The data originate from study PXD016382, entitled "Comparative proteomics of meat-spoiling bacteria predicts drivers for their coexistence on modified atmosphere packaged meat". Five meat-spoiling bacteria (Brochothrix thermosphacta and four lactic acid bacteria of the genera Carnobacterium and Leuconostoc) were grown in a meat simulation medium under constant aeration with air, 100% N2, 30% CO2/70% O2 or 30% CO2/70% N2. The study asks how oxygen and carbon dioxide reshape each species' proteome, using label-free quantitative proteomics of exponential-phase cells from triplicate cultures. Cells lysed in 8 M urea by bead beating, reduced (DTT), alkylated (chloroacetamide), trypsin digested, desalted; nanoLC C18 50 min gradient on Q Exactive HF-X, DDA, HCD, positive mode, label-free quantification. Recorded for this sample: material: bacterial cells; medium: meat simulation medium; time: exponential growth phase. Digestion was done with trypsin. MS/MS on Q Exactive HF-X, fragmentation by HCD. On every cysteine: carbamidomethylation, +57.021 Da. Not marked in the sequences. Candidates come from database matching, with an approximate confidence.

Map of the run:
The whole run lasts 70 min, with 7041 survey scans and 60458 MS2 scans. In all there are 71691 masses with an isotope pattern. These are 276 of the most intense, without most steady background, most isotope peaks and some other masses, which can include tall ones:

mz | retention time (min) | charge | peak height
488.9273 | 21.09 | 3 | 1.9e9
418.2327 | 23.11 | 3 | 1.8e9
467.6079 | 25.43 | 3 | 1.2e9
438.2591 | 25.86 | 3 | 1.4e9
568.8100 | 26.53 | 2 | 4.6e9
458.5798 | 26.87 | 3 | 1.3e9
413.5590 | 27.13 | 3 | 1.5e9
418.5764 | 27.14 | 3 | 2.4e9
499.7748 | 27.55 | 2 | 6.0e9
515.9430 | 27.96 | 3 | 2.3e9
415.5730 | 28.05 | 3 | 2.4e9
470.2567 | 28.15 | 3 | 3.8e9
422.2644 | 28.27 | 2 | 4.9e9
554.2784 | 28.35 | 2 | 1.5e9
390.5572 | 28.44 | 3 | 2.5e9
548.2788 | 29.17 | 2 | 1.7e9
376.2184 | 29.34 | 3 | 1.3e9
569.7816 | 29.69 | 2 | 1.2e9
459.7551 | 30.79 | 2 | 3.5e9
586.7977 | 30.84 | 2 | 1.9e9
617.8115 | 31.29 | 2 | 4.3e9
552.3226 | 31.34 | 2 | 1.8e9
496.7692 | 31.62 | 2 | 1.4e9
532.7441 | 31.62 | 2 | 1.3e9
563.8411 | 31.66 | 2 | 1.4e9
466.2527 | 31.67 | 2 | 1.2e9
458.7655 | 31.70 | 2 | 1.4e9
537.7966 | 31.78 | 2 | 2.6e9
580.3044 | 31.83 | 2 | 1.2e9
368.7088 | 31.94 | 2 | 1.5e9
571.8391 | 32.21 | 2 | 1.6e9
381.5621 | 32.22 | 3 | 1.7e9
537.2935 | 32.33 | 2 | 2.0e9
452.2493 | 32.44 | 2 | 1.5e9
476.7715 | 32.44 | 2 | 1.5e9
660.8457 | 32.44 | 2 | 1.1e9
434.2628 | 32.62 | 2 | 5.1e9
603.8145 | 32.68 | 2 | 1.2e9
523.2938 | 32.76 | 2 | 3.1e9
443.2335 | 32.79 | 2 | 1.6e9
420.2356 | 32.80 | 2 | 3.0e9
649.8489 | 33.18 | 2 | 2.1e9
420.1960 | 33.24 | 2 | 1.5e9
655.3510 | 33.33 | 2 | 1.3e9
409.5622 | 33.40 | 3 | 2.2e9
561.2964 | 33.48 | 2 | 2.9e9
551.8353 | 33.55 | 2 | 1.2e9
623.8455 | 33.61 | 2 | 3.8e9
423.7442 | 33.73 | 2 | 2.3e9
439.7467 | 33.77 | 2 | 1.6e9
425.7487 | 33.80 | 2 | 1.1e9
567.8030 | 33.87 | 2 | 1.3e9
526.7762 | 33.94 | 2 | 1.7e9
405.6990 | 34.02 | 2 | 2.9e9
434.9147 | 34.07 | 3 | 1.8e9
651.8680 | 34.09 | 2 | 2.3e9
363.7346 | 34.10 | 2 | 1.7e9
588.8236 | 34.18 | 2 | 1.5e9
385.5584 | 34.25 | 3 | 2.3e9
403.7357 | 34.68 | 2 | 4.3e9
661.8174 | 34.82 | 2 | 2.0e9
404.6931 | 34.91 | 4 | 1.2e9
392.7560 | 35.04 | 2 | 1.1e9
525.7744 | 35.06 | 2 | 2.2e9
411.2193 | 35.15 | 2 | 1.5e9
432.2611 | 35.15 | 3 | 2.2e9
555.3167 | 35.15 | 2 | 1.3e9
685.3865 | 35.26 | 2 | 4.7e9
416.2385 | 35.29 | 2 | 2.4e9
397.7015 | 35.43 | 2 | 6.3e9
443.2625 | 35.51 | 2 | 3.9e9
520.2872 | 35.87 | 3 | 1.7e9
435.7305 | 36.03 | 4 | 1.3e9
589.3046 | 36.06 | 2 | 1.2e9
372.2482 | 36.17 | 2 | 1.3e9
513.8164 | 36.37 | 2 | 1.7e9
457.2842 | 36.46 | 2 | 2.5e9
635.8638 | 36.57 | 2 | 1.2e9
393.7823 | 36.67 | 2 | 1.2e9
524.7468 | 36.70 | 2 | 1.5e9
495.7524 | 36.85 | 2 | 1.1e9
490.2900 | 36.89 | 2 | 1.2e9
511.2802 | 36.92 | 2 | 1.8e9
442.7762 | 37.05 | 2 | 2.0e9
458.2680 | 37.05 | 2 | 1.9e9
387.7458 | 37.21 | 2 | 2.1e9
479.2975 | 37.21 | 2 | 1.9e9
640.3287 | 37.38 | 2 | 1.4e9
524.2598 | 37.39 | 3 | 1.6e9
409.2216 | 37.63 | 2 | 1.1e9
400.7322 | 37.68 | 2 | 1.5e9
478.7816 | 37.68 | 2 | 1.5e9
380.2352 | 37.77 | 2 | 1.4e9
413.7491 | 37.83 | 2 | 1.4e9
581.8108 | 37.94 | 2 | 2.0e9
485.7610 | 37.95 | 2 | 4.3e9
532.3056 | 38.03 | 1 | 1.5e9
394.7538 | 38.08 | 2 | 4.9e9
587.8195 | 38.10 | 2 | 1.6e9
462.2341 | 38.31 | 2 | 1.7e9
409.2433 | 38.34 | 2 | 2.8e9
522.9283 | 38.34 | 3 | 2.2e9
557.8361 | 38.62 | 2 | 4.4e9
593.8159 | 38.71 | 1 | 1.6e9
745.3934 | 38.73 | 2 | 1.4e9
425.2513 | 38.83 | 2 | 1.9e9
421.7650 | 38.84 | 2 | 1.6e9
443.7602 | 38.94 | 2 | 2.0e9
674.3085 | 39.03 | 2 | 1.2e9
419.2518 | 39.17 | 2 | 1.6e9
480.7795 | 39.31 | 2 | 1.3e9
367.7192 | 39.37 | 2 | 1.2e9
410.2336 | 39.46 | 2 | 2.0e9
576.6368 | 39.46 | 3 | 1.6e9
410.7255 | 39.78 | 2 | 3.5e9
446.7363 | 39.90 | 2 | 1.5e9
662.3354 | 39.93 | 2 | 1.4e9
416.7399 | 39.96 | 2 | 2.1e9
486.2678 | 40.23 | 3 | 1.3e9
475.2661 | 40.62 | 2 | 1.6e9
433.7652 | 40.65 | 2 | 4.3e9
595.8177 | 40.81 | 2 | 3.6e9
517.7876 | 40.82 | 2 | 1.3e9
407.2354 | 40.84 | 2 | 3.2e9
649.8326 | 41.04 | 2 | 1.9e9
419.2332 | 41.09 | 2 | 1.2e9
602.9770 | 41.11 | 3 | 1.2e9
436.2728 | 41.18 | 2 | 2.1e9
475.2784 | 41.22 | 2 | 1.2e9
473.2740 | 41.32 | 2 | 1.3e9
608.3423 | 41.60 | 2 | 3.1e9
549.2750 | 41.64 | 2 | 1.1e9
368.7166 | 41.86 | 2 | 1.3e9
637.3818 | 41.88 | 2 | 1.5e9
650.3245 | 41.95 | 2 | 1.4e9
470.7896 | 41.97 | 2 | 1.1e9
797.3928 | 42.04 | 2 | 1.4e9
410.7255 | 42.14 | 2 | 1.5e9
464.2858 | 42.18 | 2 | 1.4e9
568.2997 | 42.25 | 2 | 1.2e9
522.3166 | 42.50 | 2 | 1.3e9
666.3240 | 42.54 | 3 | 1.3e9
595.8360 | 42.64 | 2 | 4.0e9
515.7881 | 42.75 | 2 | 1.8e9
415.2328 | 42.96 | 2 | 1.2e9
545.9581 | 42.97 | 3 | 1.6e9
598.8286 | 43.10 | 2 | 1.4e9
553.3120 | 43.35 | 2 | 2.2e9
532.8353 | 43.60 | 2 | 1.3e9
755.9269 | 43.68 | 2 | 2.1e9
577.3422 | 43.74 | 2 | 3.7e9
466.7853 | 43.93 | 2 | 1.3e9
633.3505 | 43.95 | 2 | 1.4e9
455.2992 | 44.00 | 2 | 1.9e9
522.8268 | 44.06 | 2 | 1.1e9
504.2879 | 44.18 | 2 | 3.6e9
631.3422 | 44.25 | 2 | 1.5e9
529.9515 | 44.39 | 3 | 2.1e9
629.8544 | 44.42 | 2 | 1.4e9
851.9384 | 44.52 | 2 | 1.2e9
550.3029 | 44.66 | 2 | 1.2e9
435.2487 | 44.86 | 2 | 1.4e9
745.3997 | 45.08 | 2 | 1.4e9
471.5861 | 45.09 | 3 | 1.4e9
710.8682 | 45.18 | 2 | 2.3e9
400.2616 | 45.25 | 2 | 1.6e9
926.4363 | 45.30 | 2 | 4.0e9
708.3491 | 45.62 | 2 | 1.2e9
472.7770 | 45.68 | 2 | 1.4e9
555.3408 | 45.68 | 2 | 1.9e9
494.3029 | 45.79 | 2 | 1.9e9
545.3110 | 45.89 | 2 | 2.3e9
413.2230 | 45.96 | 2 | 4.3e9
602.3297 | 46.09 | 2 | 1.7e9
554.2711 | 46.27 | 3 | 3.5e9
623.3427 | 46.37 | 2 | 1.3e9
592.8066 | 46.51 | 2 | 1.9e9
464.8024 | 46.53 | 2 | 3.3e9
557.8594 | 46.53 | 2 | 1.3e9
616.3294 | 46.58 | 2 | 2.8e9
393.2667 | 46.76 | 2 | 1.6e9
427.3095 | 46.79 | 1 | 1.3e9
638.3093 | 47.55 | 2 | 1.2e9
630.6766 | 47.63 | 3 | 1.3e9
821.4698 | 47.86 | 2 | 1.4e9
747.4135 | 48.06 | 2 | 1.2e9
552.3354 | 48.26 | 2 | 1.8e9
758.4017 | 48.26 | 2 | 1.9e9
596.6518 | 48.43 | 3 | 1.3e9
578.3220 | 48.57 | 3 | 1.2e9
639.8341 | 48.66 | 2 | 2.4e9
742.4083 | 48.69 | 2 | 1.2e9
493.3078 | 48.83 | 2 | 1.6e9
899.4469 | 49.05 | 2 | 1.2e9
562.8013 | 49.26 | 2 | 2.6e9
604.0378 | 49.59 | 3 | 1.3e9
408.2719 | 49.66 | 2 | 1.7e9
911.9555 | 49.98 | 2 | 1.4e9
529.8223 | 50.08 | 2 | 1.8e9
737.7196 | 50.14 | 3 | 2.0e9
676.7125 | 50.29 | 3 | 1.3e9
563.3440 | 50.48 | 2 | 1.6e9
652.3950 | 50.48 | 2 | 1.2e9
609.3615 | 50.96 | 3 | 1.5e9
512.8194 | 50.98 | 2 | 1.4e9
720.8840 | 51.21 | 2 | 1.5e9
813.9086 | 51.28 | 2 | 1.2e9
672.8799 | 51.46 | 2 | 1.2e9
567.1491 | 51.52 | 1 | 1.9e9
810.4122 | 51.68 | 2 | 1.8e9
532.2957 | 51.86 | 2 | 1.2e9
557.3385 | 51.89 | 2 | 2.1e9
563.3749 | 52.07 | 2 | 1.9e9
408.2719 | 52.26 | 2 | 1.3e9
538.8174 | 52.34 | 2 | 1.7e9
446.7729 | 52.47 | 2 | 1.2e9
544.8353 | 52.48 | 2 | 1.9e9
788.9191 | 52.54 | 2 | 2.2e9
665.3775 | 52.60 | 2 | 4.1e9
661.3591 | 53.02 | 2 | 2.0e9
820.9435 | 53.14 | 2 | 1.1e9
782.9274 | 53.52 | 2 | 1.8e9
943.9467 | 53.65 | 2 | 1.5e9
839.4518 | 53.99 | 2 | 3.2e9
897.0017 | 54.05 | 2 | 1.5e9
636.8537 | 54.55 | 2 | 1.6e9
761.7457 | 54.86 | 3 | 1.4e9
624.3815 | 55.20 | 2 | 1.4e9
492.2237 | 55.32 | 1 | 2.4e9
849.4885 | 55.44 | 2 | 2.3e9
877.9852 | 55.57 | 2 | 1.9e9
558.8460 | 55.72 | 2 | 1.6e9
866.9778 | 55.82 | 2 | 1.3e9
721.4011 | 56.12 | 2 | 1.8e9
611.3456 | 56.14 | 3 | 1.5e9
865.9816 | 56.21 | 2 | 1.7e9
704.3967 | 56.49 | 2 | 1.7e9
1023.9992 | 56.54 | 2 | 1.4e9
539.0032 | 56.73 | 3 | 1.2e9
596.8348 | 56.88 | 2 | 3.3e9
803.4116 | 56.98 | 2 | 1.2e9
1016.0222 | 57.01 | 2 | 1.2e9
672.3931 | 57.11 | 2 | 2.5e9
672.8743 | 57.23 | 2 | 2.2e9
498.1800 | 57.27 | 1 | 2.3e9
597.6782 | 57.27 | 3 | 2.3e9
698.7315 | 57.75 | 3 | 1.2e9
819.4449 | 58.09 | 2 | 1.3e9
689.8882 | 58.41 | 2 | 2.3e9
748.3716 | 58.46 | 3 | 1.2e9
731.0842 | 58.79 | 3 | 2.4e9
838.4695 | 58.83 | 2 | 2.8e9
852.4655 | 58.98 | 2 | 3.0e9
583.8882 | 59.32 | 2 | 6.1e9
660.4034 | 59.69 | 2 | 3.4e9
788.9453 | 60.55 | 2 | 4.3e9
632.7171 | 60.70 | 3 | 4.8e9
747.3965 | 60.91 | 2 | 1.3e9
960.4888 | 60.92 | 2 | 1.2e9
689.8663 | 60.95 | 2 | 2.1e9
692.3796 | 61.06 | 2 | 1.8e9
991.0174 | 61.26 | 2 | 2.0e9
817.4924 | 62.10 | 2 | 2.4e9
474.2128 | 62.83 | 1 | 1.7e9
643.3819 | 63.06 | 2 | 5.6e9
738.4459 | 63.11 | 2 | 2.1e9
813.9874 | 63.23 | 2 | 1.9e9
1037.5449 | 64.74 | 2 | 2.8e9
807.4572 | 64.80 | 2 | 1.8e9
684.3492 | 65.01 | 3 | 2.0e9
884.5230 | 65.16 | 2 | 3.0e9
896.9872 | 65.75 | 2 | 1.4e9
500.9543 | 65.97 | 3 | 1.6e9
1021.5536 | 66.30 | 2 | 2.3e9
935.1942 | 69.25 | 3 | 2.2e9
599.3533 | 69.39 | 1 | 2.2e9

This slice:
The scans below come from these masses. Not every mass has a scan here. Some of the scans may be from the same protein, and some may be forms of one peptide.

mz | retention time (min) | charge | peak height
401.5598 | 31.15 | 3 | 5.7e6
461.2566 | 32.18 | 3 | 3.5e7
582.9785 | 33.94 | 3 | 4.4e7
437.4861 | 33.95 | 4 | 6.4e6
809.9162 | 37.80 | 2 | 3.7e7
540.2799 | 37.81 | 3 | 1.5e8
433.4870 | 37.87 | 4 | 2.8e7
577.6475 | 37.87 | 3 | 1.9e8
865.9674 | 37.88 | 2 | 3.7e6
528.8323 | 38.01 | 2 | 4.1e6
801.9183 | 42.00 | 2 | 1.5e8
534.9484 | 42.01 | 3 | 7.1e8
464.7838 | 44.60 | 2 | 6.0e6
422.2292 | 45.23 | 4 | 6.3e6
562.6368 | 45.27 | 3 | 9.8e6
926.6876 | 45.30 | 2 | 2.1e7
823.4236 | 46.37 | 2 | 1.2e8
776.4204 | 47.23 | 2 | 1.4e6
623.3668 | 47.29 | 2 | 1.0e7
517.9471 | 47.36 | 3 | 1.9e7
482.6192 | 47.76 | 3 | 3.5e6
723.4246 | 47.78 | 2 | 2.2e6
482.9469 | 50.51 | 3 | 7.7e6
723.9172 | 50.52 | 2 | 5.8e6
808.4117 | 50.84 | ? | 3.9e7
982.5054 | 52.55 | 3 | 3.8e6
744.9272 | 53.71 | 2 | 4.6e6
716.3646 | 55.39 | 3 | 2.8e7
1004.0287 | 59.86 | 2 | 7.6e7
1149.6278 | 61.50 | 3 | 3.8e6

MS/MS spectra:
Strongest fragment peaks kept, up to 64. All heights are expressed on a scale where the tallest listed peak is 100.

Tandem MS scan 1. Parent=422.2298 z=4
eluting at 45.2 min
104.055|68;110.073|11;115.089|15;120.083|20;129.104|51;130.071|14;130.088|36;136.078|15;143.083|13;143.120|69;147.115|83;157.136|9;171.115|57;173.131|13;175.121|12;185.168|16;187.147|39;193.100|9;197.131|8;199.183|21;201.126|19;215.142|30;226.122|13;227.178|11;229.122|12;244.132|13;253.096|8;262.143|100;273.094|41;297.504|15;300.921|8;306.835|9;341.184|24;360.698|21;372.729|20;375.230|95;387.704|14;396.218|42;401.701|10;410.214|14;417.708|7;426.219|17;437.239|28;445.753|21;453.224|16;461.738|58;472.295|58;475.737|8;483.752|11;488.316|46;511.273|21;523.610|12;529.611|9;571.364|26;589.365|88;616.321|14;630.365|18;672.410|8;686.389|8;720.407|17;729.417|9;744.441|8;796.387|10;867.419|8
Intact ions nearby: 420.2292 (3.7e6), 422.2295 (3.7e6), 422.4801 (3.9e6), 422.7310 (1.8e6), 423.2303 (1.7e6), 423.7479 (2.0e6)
Marked peaks: 104.055 (Imm-M); 110.073 (Imm-H); 115.089 (internal AA-CO); 129.104 (y1-H2O); 130.088 (y1-NH3); 143.083 (internal AA); 143.120 (a2); 147.115 (y1); 171.115 (b2); 187.147 (internal TL-CO); 197.131 (internal TL-H2O); 199.183 (internal LL-CO); 201.126 (internal LD-CO); 215.142 (internal TL); 227.178 (internal LL); 229.122 (internal LD); 244.132 (y2-H2O); 253.096 (internal DH); 262.143 (y2); 375.230 (y3); 483.752 (b9 2+); 488.316 (y4); 529.611 (y14 3+); 589.365 (y5); 720.407 (y6)
Possible identities:
- VAADHKVNMMTLLDK (prob. 0.99)
Source protein: Fructose-specific PTS enzymes: IIB component (levE, A0A2X0QLZ7)

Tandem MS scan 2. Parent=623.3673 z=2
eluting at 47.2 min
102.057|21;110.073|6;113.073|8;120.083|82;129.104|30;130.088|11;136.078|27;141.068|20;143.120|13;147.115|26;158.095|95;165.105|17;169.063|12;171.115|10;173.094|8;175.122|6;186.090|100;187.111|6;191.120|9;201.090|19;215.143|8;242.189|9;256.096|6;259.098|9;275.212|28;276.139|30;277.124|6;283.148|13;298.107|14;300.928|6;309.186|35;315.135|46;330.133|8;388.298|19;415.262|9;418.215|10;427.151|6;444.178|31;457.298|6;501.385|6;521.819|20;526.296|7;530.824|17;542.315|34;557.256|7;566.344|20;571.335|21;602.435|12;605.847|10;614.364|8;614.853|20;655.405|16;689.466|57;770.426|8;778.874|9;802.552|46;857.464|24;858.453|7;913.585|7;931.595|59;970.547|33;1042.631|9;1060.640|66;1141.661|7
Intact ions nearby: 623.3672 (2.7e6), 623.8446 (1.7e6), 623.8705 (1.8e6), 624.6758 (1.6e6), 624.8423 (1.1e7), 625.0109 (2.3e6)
Marked peaks: 102.057 (Imm-E); 129.104 (y1-H2O); 130.088 (y1-NH3); 147.115 (y1); 158.095 (a2); 169.063 (b2-NH3); 173.094 (internal AE-CO); 186.090 (b2); 201.090 (internal AE); 215.143 (internal TI); 242.189 (internal IK); 259.098 (internal EE); 275.212 (y2); 298.107 (b3-NH3); 315.135 (b3); 330.133 (internal AEE); 388.298 (y3); 415.262 (internal ISTI); 427.151 (b4-NH3); 444.178 (b4); 457.298 (y8-H2O 2+); 501.385 (y4); 521.819 (y9-H2O 2+); 530.824 (y9 2+); 566.344 (y10 2+); 602.435 (y5); 614.364 (parent-H2O 2+); 614.853 (parent-NH3 2+); 689.466 (y6); 802.552 (y7); 913.585 (y8-H2O); 931.595 (y8); 1042.631 (y9-H2O); 1060.640 (y9)
Possible identities:
- NAEEISTIIKK (prob. 0.99)
Source protein: ATP synthase subunit alpha (atpA, A0A1D2K0N9)

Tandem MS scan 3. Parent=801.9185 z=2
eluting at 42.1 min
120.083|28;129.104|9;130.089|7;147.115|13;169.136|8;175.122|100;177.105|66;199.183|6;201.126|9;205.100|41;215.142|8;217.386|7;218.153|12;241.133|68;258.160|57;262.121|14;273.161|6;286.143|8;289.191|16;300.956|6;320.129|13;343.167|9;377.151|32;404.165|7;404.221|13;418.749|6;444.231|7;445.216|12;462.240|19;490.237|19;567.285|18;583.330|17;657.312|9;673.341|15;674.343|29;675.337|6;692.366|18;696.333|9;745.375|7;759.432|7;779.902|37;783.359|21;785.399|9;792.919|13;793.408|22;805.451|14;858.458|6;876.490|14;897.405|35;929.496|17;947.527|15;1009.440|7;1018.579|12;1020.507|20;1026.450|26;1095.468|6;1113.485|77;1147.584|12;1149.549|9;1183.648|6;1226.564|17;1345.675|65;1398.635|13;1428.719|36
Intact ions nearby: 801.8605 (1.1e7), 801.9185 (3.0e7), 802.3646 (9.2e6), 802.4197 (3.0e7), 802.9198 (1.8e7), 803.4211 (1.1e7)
Marked peaks: 120.083 (Imm-F); 175.122 (y1); 241.133 (b2-NH3); 258.160 (b2); 404.165 (y3-NH3); 444.231 (internal FQAP); 583.330 (b5); 657.312 (y6-NH3); 673.341 (y12 2+); 674.343 (y6); 745.375 (y7); 792.919 (parent-H2O 2+); 793.408 (parent-NH3 2+); 858.458 (b7); 929.496 (b8); 1020.507 (y9); 1149.549 (y10); 1345.675 (y12); 1428.719 (b13)
Possible identities:
- TRPVEFQAPGVMDR (prob. 0.90)
Source protein: ATP synthase subunit alpha (atpA, A0A1D2K0N9)

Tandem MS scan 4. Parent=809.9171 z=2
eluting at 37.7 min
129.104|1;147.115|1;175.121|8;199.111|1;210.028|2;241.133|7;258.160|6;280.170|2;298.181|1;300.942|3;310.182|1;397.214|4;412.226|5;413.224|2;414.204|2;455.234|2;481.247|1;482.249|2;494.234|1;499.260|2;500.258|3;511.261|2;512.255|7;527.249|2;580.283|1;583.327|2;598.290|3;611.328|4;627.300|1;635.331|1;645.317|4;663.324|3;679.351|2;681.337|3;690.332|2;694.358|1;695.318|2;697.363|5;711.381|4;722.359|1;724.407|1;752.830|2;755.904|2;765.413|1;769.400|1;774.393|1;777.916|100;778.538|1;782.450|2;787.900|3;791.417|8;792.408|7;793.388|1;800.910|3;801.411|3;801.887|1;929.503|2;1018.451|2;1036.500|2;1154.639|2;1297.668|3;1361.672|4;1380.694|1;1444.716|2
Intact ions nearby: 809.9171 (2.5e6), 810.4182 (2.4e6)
Compared with scan 3, this peptide measures about 16.00 Da heavier. Recurring here: that scan's b2, b5, b8 and y1. Moved by the same mass, divided by the ion's charge: scan 3's b13 to 1444.716, y6 to 690.332, y9 to 1036.500, y12 to 1361.672, y12 2+ to 681.337.
Marked peaks: 175.121 (y1); 241.133 (b2-NH3); 258.160 (b2); 583.327 (b5); 681.337 (y12 2+); 690.332 (y6); 777.916 (parent-CH4SO 2+); 800.910 (parent-H2O 2+); 801.411 (parent-H2O 2+ 13C); 929.503 (b8); 1036.500 (y9); 1297.668 (y12-CH4SO); 1361.672 (y12); 1444.716 (b13)
Possible identities:
- TRPVEFQAPGVM[Oxidation]DR (prob. 0.90)
Source protein: ATP synthase subunit alpha (atpA, A0A1D2K0N9)

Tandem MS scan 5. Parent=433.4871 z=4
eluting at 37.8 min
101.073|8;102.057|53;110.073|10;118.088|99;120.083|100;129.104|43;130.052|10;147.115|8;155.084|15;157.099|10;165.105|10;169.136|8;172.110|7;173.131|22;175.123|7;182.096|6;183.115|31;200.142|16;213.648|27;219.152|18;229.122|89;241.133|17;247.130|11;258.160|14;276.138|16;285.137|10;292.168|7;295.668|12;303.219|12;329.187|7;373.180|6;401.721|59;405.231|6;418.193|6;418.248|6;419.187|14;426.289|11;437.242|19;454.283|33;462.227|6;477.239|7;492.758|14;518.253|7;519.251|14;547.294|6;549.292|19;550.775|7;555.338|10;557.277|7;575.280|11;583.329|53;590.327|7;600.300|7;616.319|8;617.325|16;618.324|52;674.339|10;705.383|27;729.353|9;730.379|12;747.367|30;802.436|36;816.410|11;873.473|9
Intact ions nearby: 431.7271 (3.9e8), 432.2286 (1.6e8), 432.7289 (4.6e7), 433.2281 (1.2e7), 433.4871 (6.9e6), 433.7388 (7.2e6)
Compared with scan 3, the neutral mass is about 128.10 Da heavier. The peaks in common include scan 3's b2 and b5. Shifted by that mass: scan 3's y1 to 303.219 (y2 here), y6 to 802.436 (y7 here), y7 to 873.473 (y8 here).
Marked peaks: 101.073 (Imm-Q); 102.057 (Imm-E); 120.083 (Imm-F); 129.104 (y1-H2O); 147.115 (y1); 241.133 (b2-NH3); 258.160 (b2); 292.168 (b5 2+); 303.219 (y2); 401.721 (y7 2+); 418.248 (y3); 426.289 (a4); 437.242 (y8 2+); 454.283 (b4); 492.758 (y9-NH3 2+); 549.292 (y4); 583.329 (b5); 705.383 (y6); 802.436 (y7); 873.473 (y8)
Possible identities:
- TRPVEFQAPGVMDRK (prob. 0.99)
Source protein: ATP synthase subunit alpha (atpA, A0A1D2K0N9)

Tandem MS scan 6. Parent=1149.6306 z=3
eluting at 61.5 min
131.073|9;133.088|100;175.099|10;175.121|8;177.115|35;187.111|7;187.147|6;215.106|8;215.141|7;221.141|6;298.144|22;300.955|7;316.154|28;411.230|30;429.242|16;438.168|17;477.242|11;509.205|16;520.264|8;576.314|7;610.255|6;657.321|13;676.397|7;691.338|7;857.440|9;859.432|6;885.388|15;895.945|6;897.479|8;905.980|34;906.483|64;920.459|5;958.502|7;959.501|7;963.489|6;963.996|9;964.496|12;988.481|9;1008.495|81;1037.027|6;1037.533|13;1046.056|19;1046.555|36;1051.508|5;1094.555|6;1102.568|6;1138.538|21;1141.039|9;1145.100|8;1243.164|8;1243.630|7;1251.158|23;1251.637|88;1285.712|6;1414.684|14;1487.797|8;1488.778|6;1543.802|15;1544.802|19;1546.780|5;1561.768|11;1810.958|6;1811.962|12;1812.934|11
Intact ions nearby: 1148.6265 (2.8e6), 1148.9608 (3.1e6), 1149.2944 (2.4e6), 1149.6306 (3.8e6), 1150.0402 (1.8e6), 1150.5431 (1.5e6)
Marked peaks: none made
Possible identities: unknown

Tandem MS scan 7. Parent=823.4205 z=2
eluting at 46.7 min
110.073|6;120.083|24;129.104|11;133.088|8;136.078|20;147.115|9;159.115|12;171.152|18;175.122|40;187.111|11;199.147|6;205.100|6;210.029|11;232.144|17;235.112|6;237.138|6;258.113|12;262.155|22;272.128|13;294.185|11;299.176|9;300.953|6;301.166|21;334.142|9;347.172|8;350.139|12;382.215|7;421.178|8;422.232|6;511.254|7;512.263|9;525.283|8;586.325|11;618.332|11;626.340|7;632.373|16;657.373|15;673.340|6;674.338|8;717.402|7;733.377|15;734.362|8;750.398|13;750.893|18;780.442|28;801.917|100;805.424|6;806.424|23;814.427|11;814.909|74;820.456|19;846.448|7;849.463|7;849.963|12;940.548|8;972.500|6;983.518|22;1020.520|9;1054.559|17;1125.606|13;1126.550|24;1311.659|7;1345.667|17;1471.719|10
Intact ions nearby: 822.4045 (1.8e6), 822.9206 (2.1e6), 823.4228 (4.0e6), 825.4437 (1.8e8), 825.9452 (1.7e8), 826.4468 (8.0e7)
Marked peaks: 120.083 (Imm-F); 129.104 (y1-H2O); 136.078 (Imm-Y); 147.115 (y1); 159.115 (a2); 187.111 (b2); 422.232 (y4); 632.373 (y6); 820.456 (y8); 983.518 (y9); 1054.559 (y10); 1125.606 (y11); 1311.659 (y13)
Possible identities:
- SVFGEAAYSTPISSTK picked at isotope +1 (prob. 0.85)
Source protein: 3-oxoacyl-[acyl-carrier-protein] synthase 2 (fabF, A0A1D2KUI8)

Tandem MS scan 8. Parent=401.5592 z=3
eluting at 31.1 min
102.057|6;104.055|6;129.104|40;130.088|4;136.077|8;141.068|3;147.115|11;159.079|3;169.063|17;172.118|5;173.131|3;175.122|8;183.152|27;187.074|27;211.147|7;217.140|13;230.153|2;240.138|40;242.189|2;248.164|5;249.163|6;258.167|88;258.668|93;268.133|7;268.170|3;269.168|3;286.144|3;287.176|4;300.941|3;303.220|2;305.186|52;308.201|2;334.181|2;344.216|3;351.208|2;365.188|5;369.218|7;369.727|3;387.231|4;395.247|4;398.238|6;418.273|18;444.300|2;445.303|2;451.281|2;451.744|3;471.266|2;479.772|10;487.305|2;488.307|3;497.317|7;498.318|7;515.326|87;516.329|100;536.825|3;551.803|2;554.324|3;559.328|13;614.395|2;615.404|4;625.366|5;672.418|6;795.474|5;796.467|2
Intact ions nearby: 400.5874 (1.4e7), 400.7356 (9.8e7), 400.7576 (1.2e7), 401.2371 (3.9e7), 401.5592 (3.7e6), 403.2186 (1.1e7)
Marked peaks: 104.055 (Imm-M); 136.077 (Imm-Y); 175.122 (y1); 217.140 (a2); 303.220 (y2); 369.727 (y6 2+); 398.238 (y7 2+); 479.772 (y8 2+); 554.324 (y4); 625.366 (y5); 795.474 (y7)
Possible identities:
- MLYGLANHKR (prob. 0.90)
Source protein: Amino acid permease (CNY62_12375, A0A1D2JQP7)
Probably mixed in: EGVPIGTK, 2+, precursor 400.74. Ions: 147.115 (y1); 187.074 (b2); 248.164 (y2); 286.144 (b3); 305.186 (y3); 418.273 (y4); 515.326 (y5); 614.395 (y6)

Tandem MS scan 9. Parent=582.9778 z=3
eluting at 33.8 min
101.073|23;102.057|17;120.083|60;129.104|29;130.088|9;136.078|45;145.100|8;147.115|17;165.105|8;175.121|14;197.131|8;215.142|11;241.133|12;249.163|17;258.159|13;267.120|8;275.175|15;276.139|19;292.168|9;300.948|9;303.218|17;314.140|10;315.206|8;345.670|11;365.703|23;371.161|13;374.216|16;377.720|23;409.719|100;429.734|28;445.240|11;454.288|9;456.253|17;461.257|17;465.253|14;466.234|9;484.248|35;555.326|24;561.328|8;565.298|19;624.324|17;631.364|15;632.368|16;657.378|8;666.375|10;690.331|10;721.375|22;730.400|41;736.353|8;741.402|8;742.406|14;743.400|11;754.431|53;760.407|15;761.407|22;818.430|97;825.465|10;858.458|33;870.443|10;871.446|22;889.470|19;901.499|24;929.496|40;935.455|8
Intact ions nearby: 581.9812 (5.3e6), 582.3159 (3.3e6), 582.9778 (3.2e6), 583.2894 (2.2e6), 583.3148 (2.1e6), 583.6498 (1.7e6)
Compared with scan 5, this peptide measures about 15.99 Da heavier. Recurring here: scan 5's b2, b4, b5 2+, y1 and y2. Shifted by that mass, divided by the ion's charge: that scan's y6 to 721.375, y7 to 818.430, y7 2+ to 409.719, y8 to 889.470, y8 2+ to 445.240.
Marked peaks: 101.073 (Imm-Q); 102.057 (Imm-E); 120.083 (Imm-F); 129.104 (y1-H2O); 130.088 (y1-NH3); 147.115 (y1); 197.131 (internal PV); 241.133 (b2-NH3); 258.159 (b2); 276.139 (internal FQ); 292.168 (b5 2+); 303.218 (y2); 365.703 (b6 2+); 377.720 (y7-CH4SO 2+); 409.719 (y7 2+); 429.734 (b7 2+); 445.240 (y8 2+); 454.288 (b4); 465.253 (b8 2+); 657.378 (y6-CH4SO); 721.375 (y6); 730.400 (b6); 754.431 (y7-CH4SO); 818.430 (y7); 825.465 (y8-CH4SO); 858.458 (b7); 889.470 (y8); 901.499 (a8); 929.496 (b8)
Possible identities:
- TRPVEFQAPGVM[Oxidation]DRK (prob. 0.99)
Source protein: ATP synthase subunit alpha (atpA, A0A1D2K0N9)

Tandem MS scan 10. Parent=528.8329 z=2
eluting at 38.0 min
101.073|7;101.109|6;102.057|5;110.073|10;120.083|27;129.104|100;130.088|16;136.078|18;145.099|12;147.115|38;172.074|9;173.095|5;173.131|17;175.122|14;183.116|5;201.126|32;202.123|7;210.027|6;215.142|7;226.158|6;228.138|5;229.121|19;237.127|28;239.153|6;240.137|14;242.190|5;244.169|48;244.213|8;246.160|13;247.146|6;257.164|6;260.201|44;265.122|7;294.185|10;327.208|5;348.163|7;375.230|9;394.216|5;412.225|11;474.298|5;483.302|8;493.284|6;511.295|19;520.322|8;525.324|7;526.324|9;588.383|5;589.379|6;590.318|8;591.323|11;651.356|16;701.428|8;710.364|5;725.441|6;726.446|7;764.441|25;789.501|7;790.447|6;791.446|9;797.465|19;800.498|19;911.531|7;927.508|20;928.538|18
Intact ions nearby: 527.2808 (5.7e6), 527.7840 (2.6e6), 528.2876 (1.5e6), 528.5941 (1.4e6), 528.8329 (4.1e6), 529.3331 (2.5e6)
Marked peaks: 101.073 (Imm-Q); 101.109 (a1); 129.104 (y1-H2O); 130.088 (y1-NH3); 147.115 (y1); 239.153 (b2-H2O); 240.137 (b2-NH3); 242.190 (y2-H2O); 257.164 (b2); 260.201 (y2); 327.208 (internal VNL); 375.230 (y3); 474.298 (y4); 520.322 (parent-NH3 2+); 701.428 (y6); 797.465 (b7); 800.498 (y7); 911.531 (y8-NH3)
Possible identities:
- KQVNLVDLK (prob. 0.99)
Source protein: LysR family transcriptional regulator (gltC, A0A1D2KXY6)

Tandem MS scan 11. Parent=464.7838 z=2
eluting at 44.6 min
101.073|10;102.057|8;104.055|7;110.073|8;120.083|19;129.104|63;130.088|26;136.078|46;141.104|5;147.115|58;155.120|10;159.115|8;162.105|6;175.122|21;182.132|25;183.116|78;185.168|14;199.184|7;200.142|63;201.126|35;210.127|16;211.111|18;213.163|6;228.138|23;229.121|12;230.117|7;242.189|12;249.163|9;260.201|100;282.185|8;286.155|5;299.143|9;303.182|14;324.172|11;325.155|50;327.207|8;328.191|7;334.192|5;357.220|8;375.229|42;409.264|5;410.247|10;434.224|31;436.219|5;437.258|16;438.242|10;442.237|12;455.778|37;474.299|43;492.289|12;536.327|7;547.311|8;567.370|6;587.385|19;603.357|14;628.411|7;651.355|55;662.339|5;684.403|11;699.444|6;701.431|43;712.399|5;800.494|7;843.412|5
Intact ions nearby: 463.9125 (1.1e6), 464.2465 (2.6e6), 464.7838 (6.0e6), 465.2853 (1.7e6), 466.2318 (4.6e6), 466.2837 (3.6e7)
Against scan 10, this peptide measures about 128.10 Da lighter. Recurring here: scan 10's y1, y2, y3, y4, y6 and y7.
Marked peaks: 101.073 (a1); 129.104 (y1-H2O); 130.088 (y1-NH3); 147.115 (y1); 185.168 (internal LV-CO); 200.142 (a2); 201.126 (internal DL-CO); 210.127 (b2-H2O); 211.111 (b2-NH3); 213.163 (internal LV); 228.138 (b2); 229.121 (internal DL); 242.189 (y2-H2O); 260.201 (y2); 324.172 (b3-H2O); 325.155 (b3-NH3); 327.207 (internal VNL); 328.191 (internal LVD); 357.220 (y3-H2O); 375.229 (y3); 437.258 (b4-H2O); 438.242 (b4-NH3); 442.237 (internal NLVD); 455.778 (parent-H2O 2+); 474.299 (y4); 536.327 (b5-H2O); 587.385 (y5); 651.355 (b6-H2O); 684.403 (y6-NH3); 701.431 (y6); 800.494 (y7)
Possible identities:
- QVNLVDLK (prob. 0.99)
Source protein: LysR family transcriptional regulator (gltC, A0A1D2KXY6)

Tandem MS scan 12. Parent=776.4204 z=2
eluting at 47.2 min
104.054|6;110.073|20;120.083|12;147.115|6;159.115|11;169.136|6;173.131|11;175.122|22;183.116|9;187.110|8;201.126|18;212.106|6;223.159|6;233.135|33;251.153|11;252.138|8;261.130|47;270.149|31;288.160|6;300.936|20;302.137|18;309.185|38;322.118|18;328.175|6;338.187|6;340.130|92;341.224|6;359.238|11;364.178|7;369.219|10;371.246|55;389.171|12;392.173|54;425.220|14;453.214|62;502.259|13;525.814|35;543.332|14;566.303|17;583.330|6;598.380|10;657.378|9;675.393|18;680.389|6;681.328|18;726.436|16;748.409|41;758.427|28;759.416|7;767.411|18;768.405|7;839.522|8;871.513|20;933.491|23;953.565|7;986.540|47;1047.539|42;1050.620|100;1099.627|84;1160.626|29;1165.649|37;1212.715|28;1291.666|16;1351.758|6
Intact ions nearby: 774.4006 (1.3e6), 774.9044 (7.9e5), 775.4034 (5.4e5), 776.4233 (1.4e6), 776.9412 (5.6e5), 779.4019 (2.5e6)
Marked peaks: 110.073 (Imm-H); 175.122 (y1); 322.118 (b3-H2O); 338.187 (internal SHI); 340.130 (b3); 369.219 (internal PALS); 425.220 (a4); 453.214 (b4); 543.332 (y5); 566.303 (b5); 657.378 (y6); 675.393 (y12 2+); 681.328 (b6); 758.427 (y7); 767.411 (parent-H2O 2+); 871.513 (y8); 986.540 (y9); 1099.627 (y10); 1212.715 (y11)
Possible identities:
- DSHIIDITNPALSR (prob. 0.99)
Source protein: LysR family transcriptional regulator (gltC, A0A1D2KXY6)
Probably mixed in: LSSVDPNLQNIPVR, 2+, precursor 776.44. Ions: 201.126 (b2); 288.160 (b3); 371.246 (y3); 502.259 (b5); 598.380 (y5); 726.436 (y6); 839.522 (y7); 953.565 (y8); 1050.620 (y9); 1165.649 (y10); 1351.758 (y12)

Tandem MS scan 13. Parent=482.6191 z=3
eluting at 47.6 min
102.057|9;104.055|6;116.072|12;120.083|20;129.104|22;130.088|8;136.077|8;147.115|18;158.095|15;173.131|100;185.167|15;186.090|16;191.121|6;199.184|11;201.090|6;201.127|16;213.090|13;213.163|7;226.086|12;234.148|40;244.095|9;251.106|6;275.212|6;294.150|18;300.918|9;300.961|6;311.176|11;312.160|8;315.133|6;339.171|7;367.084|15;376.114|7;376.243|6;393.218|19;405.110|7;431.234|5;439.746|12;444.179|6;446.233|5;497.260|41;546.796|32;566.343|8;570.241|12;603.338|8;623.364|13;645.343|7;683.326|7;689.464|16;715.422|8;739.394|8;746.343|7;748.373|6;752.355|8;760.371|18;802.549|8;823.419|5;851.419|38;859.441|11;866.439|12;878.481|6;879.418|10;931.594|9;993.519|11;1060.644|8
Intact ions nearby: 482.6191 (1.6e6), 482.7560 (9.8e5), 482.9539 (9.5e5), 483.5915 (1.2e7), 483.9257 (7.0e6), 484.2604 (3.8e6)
Against scan 2, this peptide measures about 200.12 Da heavier. Shared peaks include that scan's y1, y2, y6, y7, y8, y9 and y10 2+.
Marked peaks: 102.057 (Imm-E); 129.104 (y1-H2O); 130.088 (y1-NH3); 147.115 (y1); 173.131 (a2); 201.127 (b2); 275.212 (y2); 315.133 (internal NAE); 444.179 (internal NAEE); 566.343 (y10 2+); 623.364 (y11 2+); 689.464 (y6); 802.549 (y7); 931.594 (y8); 1060.644 (y9)
Possible identities:
- SINAEEISTIIKK (prob. 0.99)
Source protein: ATP synthase subunit alpha (atpA, A0A1D2K0N9)
Probably mixed in: ENIVDYLRPDSK, 3+, precursor 483.59. Ions: 234.148 (y2); 244.095 (b2); 446.233 (y4); 715.422 (y6); 878.481 (y7); 993.519 (y8)

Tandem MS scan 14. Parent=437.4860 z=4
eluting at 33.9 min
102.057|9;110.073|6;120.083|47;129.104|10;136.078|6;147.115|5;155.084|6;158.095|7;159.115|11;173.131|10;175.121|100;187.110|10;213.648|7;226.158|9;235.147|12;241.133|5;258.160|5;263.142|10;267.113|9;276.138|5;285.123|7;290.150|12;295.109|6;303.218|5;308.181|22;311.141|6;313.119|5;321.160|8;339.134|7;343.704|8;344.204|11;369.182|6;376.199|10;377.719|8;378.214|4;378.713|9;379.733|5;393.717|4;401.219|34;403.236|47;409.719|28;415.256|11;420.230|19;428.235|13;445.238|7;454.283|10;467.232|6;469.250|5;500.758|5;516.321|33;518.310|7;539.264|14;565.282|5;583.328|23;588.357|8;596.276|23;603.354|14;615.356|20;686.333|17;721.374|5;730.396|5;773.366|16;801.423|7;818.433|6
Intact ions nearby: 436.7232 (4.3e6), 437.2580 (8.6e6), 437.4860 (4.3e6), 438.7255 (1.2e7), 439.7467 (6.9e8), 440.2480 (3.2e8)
The same neutral mass as scan 9, in a different charge state and at about the same time. Shared peaks include that scan's b4, b6, y1, y2, y6, y7, y7 2+ and y8 2+.
Marked peaks: 102.057 (Imm-E); 120.083 (Imm-F); 129.104 (y1-H2O); 147.115 (y1); 241.133 (b2-NH3); 258.160 (b2); 303.218 (y2); 377.719 (y7-CH4SO 2+); 401.219 (y3-NH3); 409.719 (y7 2+); 445.238 (y8 2+); 454.283 (b4); 500.758 (y9-NH3 2+); 565.282 (y4); 583.328 (b5); 721.374 (y6); 730.396 (b6); 818.433 (y7)
Possible identities:
- TRPVEFQAPGVM[Oxidation]DRK (prob. 0.99)
Source protein: ATP synthase subunit alpha (atpA, A0A1D2K0N9)

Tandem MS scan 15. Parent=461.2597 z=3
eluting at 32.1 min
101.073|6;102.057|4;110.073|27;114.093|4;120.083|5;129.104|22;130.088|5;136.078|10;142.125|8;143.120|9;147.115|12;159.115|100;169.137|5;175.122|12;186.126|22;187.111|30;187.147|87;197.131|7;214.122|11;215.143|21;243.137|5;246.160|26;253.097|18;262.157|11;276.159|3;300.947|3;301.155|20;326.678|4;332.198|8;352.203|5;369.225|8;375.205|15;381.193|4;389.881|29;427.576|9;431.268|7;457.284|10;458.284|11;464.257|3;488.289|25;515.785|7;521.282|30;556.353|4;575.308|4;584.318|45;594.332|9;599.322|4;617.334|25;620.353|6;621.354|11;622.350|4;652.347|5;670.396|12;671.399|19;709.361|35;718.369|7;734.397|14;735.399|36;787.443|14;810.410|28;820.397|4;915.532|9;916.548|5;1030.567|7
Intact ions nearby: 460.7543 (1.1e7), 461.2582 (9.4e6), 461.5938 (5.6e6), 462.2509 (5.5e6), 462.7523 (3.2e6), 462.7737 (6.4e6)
Marked peaks: 102.057 (Imm-E); 110.073 (Imm-H); 175.122 (y1); 187.147 (a2); 197.131 (b2-H2O); 215.143 (b2); 246.160 (y2); 301.155 (internal DKG); 326.678 (b6 2+); 352.203 (b3); 375.205 (y3); 381.193 (internal HDK); 389.881 (y10 3+); 427.576 (y11 3+); 488.289 (y4); 515.785 (y9 2+); 575.308 (y10-H2O 2+); 584.318 (y10 2+); 599.322 (y5-H2O); 617.334 (y5); 652.347 (b6); 787.443 (y7); 915.532 (y8); 1030.567 (y9)
Possible identities:
- TLHDKGIELEAR (prob. 0.99)
Source protein: Fructose-specific PTS enzymes: IIB component (levE, A0A2X0QLZ7)

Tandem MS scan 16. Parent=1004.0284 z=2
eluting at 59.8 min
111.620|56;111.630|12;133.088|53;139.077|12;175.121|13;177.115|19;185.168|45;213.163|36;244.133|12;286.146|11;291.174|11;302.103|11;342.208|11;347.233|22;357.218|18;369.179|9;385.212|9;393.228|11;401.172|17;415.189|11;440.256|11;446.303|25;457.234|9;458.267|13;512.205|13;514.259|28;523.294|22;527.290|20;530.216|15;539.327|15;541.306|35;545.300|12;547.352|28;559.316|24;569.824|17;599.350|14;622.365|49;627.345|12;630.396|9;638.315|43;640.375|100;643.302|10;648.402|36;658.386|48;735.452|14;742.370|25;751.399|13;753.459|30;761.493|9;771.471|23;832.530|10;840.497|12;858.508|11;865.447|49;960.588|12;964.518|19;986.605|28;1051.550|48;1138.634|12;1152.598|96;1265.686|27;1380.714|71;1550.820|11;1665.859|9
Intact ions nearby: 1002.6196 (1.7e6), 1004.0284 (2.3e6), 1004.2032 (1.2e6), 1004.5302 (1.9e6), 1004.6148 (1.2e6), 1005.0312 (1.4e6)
Marked peaks: 175.121 (y1); 185.168 (a2); 213.163 (b2); 286.146 (internal DGI); 302.103 (internal EDG); 342.208 (b3); 393.228 (y3); 401.172 (internal DGID); 415.189 (internal IEDG); 457.234 (b4); 514.259 (b5); 599.350 (a6); 627.345 (b6); 638.315 (y6); 742.370 (b7); 751.399 (y7); 865.447 (y8); 964.518 (y9); 1051.550 (y10); 1152.598 (y11); 1265.686 (y12); 1380.714 (y13); 1550.820 (y15); 1665.859 (y16)
Possible identities:
- VIEDGIDITSVNIGGMAFR (prob. 0.99)
Source protein: Fructose-specific PTS enzymes: IIB component (levE, A0A2X0QLZ7)

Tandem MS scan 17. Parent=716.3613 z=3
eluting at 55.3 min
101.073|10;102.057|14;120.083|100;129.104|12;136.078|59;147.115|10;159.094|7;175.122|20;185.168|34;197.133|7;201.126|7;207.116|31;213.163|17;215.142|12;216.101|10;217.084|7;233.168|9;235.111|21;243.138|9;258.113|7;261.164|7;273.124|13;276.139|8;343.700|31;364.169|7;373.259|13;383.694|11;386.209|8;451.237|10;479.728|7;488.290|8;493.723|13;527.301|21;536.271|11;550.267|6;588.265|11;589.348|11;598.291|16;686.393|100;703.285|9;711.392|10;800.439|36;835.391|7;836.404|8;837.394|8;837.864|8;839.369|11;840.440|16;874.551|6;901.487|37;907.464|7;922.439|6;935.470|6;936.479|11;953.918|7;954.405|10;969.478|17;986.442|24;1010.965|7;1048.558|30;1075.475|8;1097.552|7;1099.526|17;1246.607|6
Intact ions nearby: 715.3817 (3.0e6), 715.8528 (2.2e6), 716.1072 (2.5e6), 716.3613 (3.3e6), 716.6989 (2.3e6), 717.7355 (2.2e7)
Marked peaks: 120.083 (Imm-F); 136.078 (Imm-Y); 175.122 (y1); 207.116 (a2); 216.101 (internal TN); 217.084 (internal TD); 233.168 (internal FL-CO); 235.111 (b2); 261.164 (internal FL); 343.700 (y6 2+); 373.259 (y3); 488.290 (y4); 493.723 (b8 2+); 550.267 (b9 2+); 686.393 (y6); 800.439 (y7); 839.369 (b7); 901.487 (y8); 922.439 (b8-CH4SO); 986.442 (b8); 1048.558 (y9); 1099.526 (b9); 1246.607 (b10)
Possible identities:
- YADDKVM[Oxidation]FLFTNPTDVVR (prob. 0.90)
Source protein: Fructose-specific PTS enzymes: IIB component (levE, A0A2X0QLZ7)
Probably mixed in: EGFQEEIFFER, 2+, precursor 715.84. Ions: 451.237 (y3); 711.392 (y5); 840.440 (y6); 969.478 (y7)

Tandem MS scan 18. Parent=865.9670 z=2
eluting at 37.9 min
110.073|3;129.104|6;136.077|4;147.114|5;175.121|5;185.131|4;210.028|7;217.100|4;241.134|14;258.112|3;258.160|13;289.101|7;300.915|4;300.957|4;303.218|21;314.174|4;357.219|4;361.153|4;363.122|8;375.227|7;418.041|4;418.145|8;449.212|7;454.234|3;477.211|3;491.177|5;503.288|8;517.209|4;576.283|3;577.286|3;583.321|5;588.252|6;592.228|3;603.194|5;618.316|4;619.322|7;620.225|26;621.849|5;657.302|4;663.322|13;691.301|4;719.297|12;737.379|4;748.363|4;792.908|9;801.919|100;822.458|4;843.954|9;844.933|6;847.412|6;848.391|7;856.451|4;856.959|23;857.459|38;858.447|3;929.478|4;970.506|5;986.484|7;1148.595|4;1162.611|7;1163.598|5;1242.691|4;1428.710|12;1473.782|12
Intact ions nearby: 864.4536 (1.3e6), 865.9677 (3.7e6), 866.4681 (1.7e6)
The same neutral mass as scan 5, in a different charge state and at about the same time. The peaks in common include that scan's b2, b5, y1 and y2.
Marked peaks: 129.104 (y1-H2O); 147.114 (y1); 241.134 (b2-NH3); 258.160 (b2); 303.218 (y2); 583.321 (b5); 737.379 (y13 2+); 792.908 (b14 2+); 856.451 (y8-NH3); 856.959 (parent-H2O 2+); 857.459 (parent-NH3 2+); 858.447 (b7); 929.478 (b8); 1148.595 (y10); 1428.710 (b13); 1473.782 (y13)
Possible identities:
- TRPVEFQAPGVMDRK (prob. 0.90)
Source protein: ATP synthase subunit alpha (atpA, A0A1D2K0N9)

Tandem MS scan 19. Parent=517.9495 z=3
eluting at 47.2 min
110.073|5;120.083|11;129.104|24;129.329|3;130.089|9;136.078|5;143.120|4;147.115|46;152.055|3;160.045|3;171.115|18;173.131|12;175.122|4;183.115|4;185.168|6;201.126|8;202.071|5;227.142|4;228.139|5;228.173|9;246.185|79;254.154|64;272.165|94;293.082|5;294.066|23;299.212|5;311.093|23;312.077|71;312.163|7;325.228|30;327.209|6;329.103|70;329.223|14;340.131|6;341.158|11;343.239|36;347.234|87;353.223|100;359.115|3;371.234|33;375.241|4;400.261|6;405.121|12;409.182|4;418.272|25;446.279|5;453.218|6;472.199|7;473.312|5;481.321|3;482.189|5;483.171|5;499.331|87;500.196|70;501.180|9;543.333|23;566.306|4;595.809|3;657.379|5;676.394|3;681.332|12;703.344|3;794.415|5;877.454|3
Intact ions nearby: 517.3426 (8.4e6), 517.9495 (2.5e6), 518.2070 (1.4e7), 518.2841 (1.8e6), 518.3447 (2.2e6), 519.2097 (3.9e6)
Same neutral mass as scan 12, in a different charge state and at about the same time. Shared peaks include that scan's b3, b4, b5, b6, y1, y5 and y6.
Marked peaks: 110.073 (Imm-H); 175.122 (y1); 340.131 (b3); 375.241 (y3); 446.279 (y4); 453.218 (b4); 543.333 (y5); 566.306 (b5); 657.379 (y6); 681.332 (b6); 794.415 (b7); 877.454 (b8-H2O)
Possible identities:
- DSHIIDITNPALSR (prob. 0.90)
Source protein: LysR family transcriptional regulator (gltC, A0A1D2KXY6)

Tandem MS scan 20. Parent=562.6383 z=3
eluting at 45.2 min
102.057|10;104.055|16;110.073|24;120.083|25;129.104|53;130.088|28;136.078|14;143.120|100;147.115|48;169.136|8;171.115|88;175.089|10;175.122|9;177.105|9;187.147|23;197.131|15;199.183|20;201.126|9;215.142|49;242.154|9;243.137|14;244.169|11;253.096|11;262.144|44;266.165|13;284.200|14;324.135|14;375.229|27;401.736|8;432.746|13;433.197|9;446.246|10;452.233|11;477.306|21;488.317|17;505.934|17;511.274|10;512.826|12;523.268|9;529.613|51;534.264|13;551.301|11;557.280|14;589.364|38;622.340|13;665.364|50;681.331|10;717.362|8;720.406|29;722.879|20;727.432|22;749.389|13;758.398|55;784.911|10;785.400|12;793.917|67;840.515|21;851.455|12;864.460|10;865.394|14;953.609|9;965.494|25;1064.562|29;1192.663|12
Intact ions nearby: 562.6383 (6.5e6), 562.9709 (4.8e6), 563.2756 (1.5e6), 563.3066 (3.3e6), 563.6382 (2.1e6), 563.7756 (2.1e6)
The same neutral mass as scan 1, in a different charge state and at about the same time. Recurring here: scan 1's b2, y1, y2, y3, y4, y5, y6 and y14 3+.
Marked peaks: 104.055 (Imm-M); 110.073 (Imm-H); 129.104 (y1-H2O); 130.088 (y1-NH3); 143.120 (a2); 147.115 (y1); 171.115 (b2); 187.147 (internal TL-CO); 197.131 (internal TL-H2O); 215.142 (internal TL); 242.154 (b3); 253.096 (internal DH); 262.144 (y2); 266.165 (internal HK); 324.135 (internal ADH); 375.229 (y3); 452.233 (internal ADHK); 488.317 (y4); 505.934 (y13 3+); 529.613 (y14 3+); 589.364 (y5); 622.340 (b6); 665.364 (y11 2+); 720.406 (y6); 722.879 (y12 2+); 749.389 (y13-H2O 2+); 758.398 (y13 2+); 784.911 (y14-H2O 2+); 785.400 (y14-NH3 2+); 793.917 (y14 2+); 851.455 (y7); 965.494 (y8); 1064.562 (y9); 1192.663 (y10)
Possible identities:
- VAADHKVNMMTLLDK (prob. 0.99)
Source protein: Fructose-specific PTS enzymes: IIB component (levE, A0A2X0QLZ7)

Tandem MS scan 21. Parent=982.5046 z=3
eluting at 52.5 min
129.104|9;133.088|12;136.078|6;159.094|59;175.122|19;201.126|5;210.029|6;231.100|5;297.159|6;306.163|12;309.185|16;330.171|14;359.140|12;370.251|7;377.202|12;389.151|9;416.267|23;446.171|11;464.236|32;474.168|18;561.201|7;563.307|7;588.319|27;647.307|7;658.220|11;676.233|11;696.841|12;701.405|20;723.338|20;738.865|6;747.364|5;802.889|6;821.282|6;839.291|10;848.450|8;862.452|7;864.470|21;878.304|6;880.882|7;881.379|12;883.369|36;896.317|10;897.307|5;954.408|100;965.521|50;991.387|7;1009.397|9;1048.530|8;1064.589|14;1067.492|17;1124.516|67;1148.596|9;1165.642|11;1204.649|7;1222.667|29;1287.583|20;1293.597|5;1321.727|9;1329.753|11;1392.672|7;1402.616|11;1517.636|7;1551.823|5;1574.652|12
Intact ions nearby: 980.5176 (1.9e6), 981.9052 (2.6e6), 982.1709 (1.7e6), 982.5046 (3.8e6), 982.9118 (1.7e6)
Marked peaks: 136.078 (Imm-Y); 175.122 (y1); 330.171 (internal VTE); 370.251 (b3); 416.267 (y4); 588.319 (y6); 647.307 (b11 2+); 696.841 (b12 2+); 701.405 (y7); 747.364 (b13 2+); 802.889 (b14-H2O 2+); 862.452 (b7); 864.470 (y8); 965.521 (y9); 1048.530 (b9); 1064.589 (y10); 1148.596 (y11-NH3); 1165.642 (y11); 1204.649 (y12-H2O); 1222.667 (y12); 1293.597 (b11); 1321.727 (y13); 1392.672 (b12); 1551.823 (y15)
Possible identities:
- KQISNYQADMNVTEVGTVTYIGDGIAR picked at isotope +2 (prob. 0.99)
Source protein: ATP synthase subunit alpha (atpA, A0A1D2K0N9)

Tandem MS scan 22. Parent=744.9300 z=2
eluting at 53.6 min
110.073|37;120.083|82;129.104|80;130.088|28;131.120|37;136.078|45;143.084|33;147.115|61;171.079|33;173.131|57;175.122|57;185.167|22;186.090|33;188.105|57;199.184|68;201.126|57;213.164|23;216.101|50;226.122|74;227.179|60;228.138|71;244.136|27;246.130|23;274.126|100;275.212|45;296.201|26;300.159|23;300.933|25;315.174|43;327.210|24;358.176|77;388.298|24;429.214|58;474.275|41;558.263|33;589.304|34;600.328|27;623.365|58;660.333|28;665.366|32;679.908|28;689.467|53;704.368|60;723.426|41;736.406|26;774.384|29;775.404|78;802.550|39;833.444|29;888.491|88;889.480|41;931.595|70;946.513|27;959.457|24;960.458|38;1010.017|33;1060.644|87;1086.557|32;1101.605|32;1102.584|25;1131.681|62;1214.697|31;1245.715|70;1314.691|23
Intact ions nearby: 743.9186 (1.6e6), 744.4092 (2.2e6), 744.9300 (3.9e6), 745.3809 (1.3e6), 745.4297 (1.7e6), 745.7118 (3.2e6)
Relative to scan 13, the neutral mass is about 43.01 Da heavier. The peaks in common include that scan's y1, y2, y6, y7, y8, y9 and y11 2+. Moved by the same mass: that scan's b2 to 244.136.
Marked peaks: 129.104 (y1-H2O); 130.088 (y1-NH3); 147.115 (y1); 226.122 (b2-H2O); 244.136 (b2); 275.212 (y2); 358.176 (b3); 388.298 (y3); 429.214 (b4); 558.263 (b5); 623.365 (y11 2+); 679.908 (y12 2+); 689.467 (y6); 736.406 (parent-NH3 2+); 802.550 (y7); 931.595 (y8); 1060.644 (y9); 1131.681 (y10); 1245.715 (y11)
Possible identities:
- [Carbamyl]-SINAEEISTIIKK (prob. 0.90)
Source protein: ATP synthase subunit alpha (atpA, A0A1D2K0N9)

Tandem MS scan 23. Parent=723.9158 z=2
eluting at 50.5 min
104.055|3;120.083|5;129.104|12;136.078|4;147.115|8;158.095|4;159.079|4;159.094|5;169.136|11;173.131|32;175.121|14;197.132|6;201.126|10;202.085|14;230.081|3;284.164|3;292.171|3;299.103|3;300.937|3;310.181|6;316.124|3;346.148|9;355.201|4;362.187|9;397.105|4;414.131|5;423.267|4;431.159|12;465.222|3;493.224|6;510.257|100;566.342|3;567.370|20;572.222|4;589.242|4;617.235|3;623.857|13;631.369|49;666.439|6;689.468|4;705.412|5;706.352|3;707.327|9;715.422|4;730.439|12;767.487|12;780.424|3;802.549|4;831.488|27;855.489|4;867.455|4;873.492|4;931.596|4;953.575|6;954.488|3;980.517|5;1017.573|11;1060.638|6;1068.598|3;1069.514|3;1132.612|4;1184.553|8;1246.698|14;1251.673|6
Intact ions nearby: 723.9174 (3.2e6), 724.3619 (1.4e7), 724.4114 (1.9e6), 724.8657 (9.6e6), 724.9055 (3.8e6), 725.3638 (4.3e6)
Against scan 13, this peptide measures about 0.98 Da heavier. Recurring here: scan 13's b2, y1, y6, y7, y8, y9 and y10 2+. Moved by the same mass, divided by the ion's charge: that scan's y11 2+ to 623.857.
Marked peaks: 129.104 (y1-H2O); 147.115 (y1); 173.131 (a2); 201.126 (b2); 566.342 (y10 2+); 623.857 (y11 2+); 689.468 (y6); 802.549 (y7); 931.596 (y8); 1060.638 (y9); 1246.698 (y11)
Possible identities:
- SIN[Deamidated]AEEISTIIKK (prob. 0.90)
Source protein: ATP synthase subunit alpha (atpA, A0A1D2K0N9)

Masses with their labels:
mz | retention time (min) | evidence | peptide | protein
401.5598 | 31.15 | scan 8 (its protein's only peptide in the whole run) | MLYGLANHKR | Amino acid permease (A0A1D2JQP7) (rests on one peptide)
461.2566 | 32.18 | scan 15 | TLHDKGIELEAR | levE
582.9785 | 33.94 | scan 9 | TRPVEFQAPGVM[Oxidation]DRK | atpA
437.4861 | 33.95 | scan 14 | TRPVEFQAPGVM[Oxidation]DRK | atpA
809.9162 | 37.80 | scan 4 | TRPVEFQAPGVM[Oxidation]DR | atpA
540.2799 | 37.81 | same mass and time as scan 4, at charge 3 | TRPVEFQAPGVM[Oxidation]DR | atpA
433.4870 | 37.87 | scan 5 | TRPVEFQAPGVMDRK | atpA
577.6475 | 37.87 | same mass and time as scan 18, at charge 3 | TRPVEFQAPGVMDRK | atpA
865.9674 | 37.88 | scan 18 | TRPVEFQAPGVMDRK | atpA
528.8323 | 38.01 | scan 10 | KQVNLVDLK | gltC
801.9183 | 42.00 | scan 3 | TRPVEFQAPGVMDR | atpA
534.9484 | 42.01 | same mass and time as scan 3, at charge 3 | TRPVEFQAPGVMDR | atpA
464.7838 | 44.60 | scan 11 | QVNLVDLK | gltC
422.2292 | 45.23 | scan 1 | VAADHKVNMMTLLDK | levE
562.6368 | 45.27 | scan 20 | VAADHKVNMMTLLDK | levE
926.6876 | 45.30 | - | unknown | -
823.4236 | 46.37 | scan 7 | SVFGEAAYSTPISSTK picked at isotope +1 | fabF
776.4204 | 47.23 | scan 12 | DSHIIDITNPALSR | gltC
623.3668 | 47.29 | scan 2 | NAEEISTIIKK | atpA
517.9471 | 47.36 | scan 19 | DSHIIDITNPALSR | gltC
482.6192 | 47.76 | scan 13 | SINAEEISTIIKK | atpA
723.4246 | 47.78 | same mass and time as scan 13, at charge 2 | SINAEEISTIIKK | atpA
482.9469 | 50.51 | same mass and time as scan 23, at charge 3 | SIN[Deamidated]AEEISTIIKK | atpA
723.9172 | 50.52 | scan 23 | SIN[Deamidated]AEEISTIIKK | atpA
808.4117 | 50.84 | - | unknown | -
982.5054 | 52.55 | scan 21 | KQISNYQADMNVTEVGTVTYIGDGIAR picked at isotope +2 | atpA
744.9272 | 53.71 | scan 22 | [Carbamyl]-SINAEEISTIIKK | atpA
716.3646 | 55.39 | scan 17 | YADDKVM[Oxidation]FLFTNPTDVVR | levE
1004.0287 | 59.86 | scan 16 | VIEDGIDITSVNIGGMAFR | levE
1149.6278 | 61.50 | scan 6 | unknown | -

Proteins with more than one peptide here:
- Scans 1, 15, 16, 17 and 20: 4 peptides of Fructose-specific PTS enzymes: IIB component (levE, A0A2X0QLZ7). These scans cover residues 74-110, 132-143 and 145-159 of its 161 residues.
- Scans 2, 3, 4, 5, 9, 13, 14, 18, 21, 22 and 23: 5 peptides of ATP synthase subunit alpha (atpA, A0A1D2K0N9). These scans cover residues 2-40 and 126-140 of its 503 residues.
- Scans 10, 11, 12 and 19: 3 peptides of LysR family transcriptional regulator (gltC, A0A1D2KXY6). These scans cover residues 180-188 and 253-266 of its 301 residues.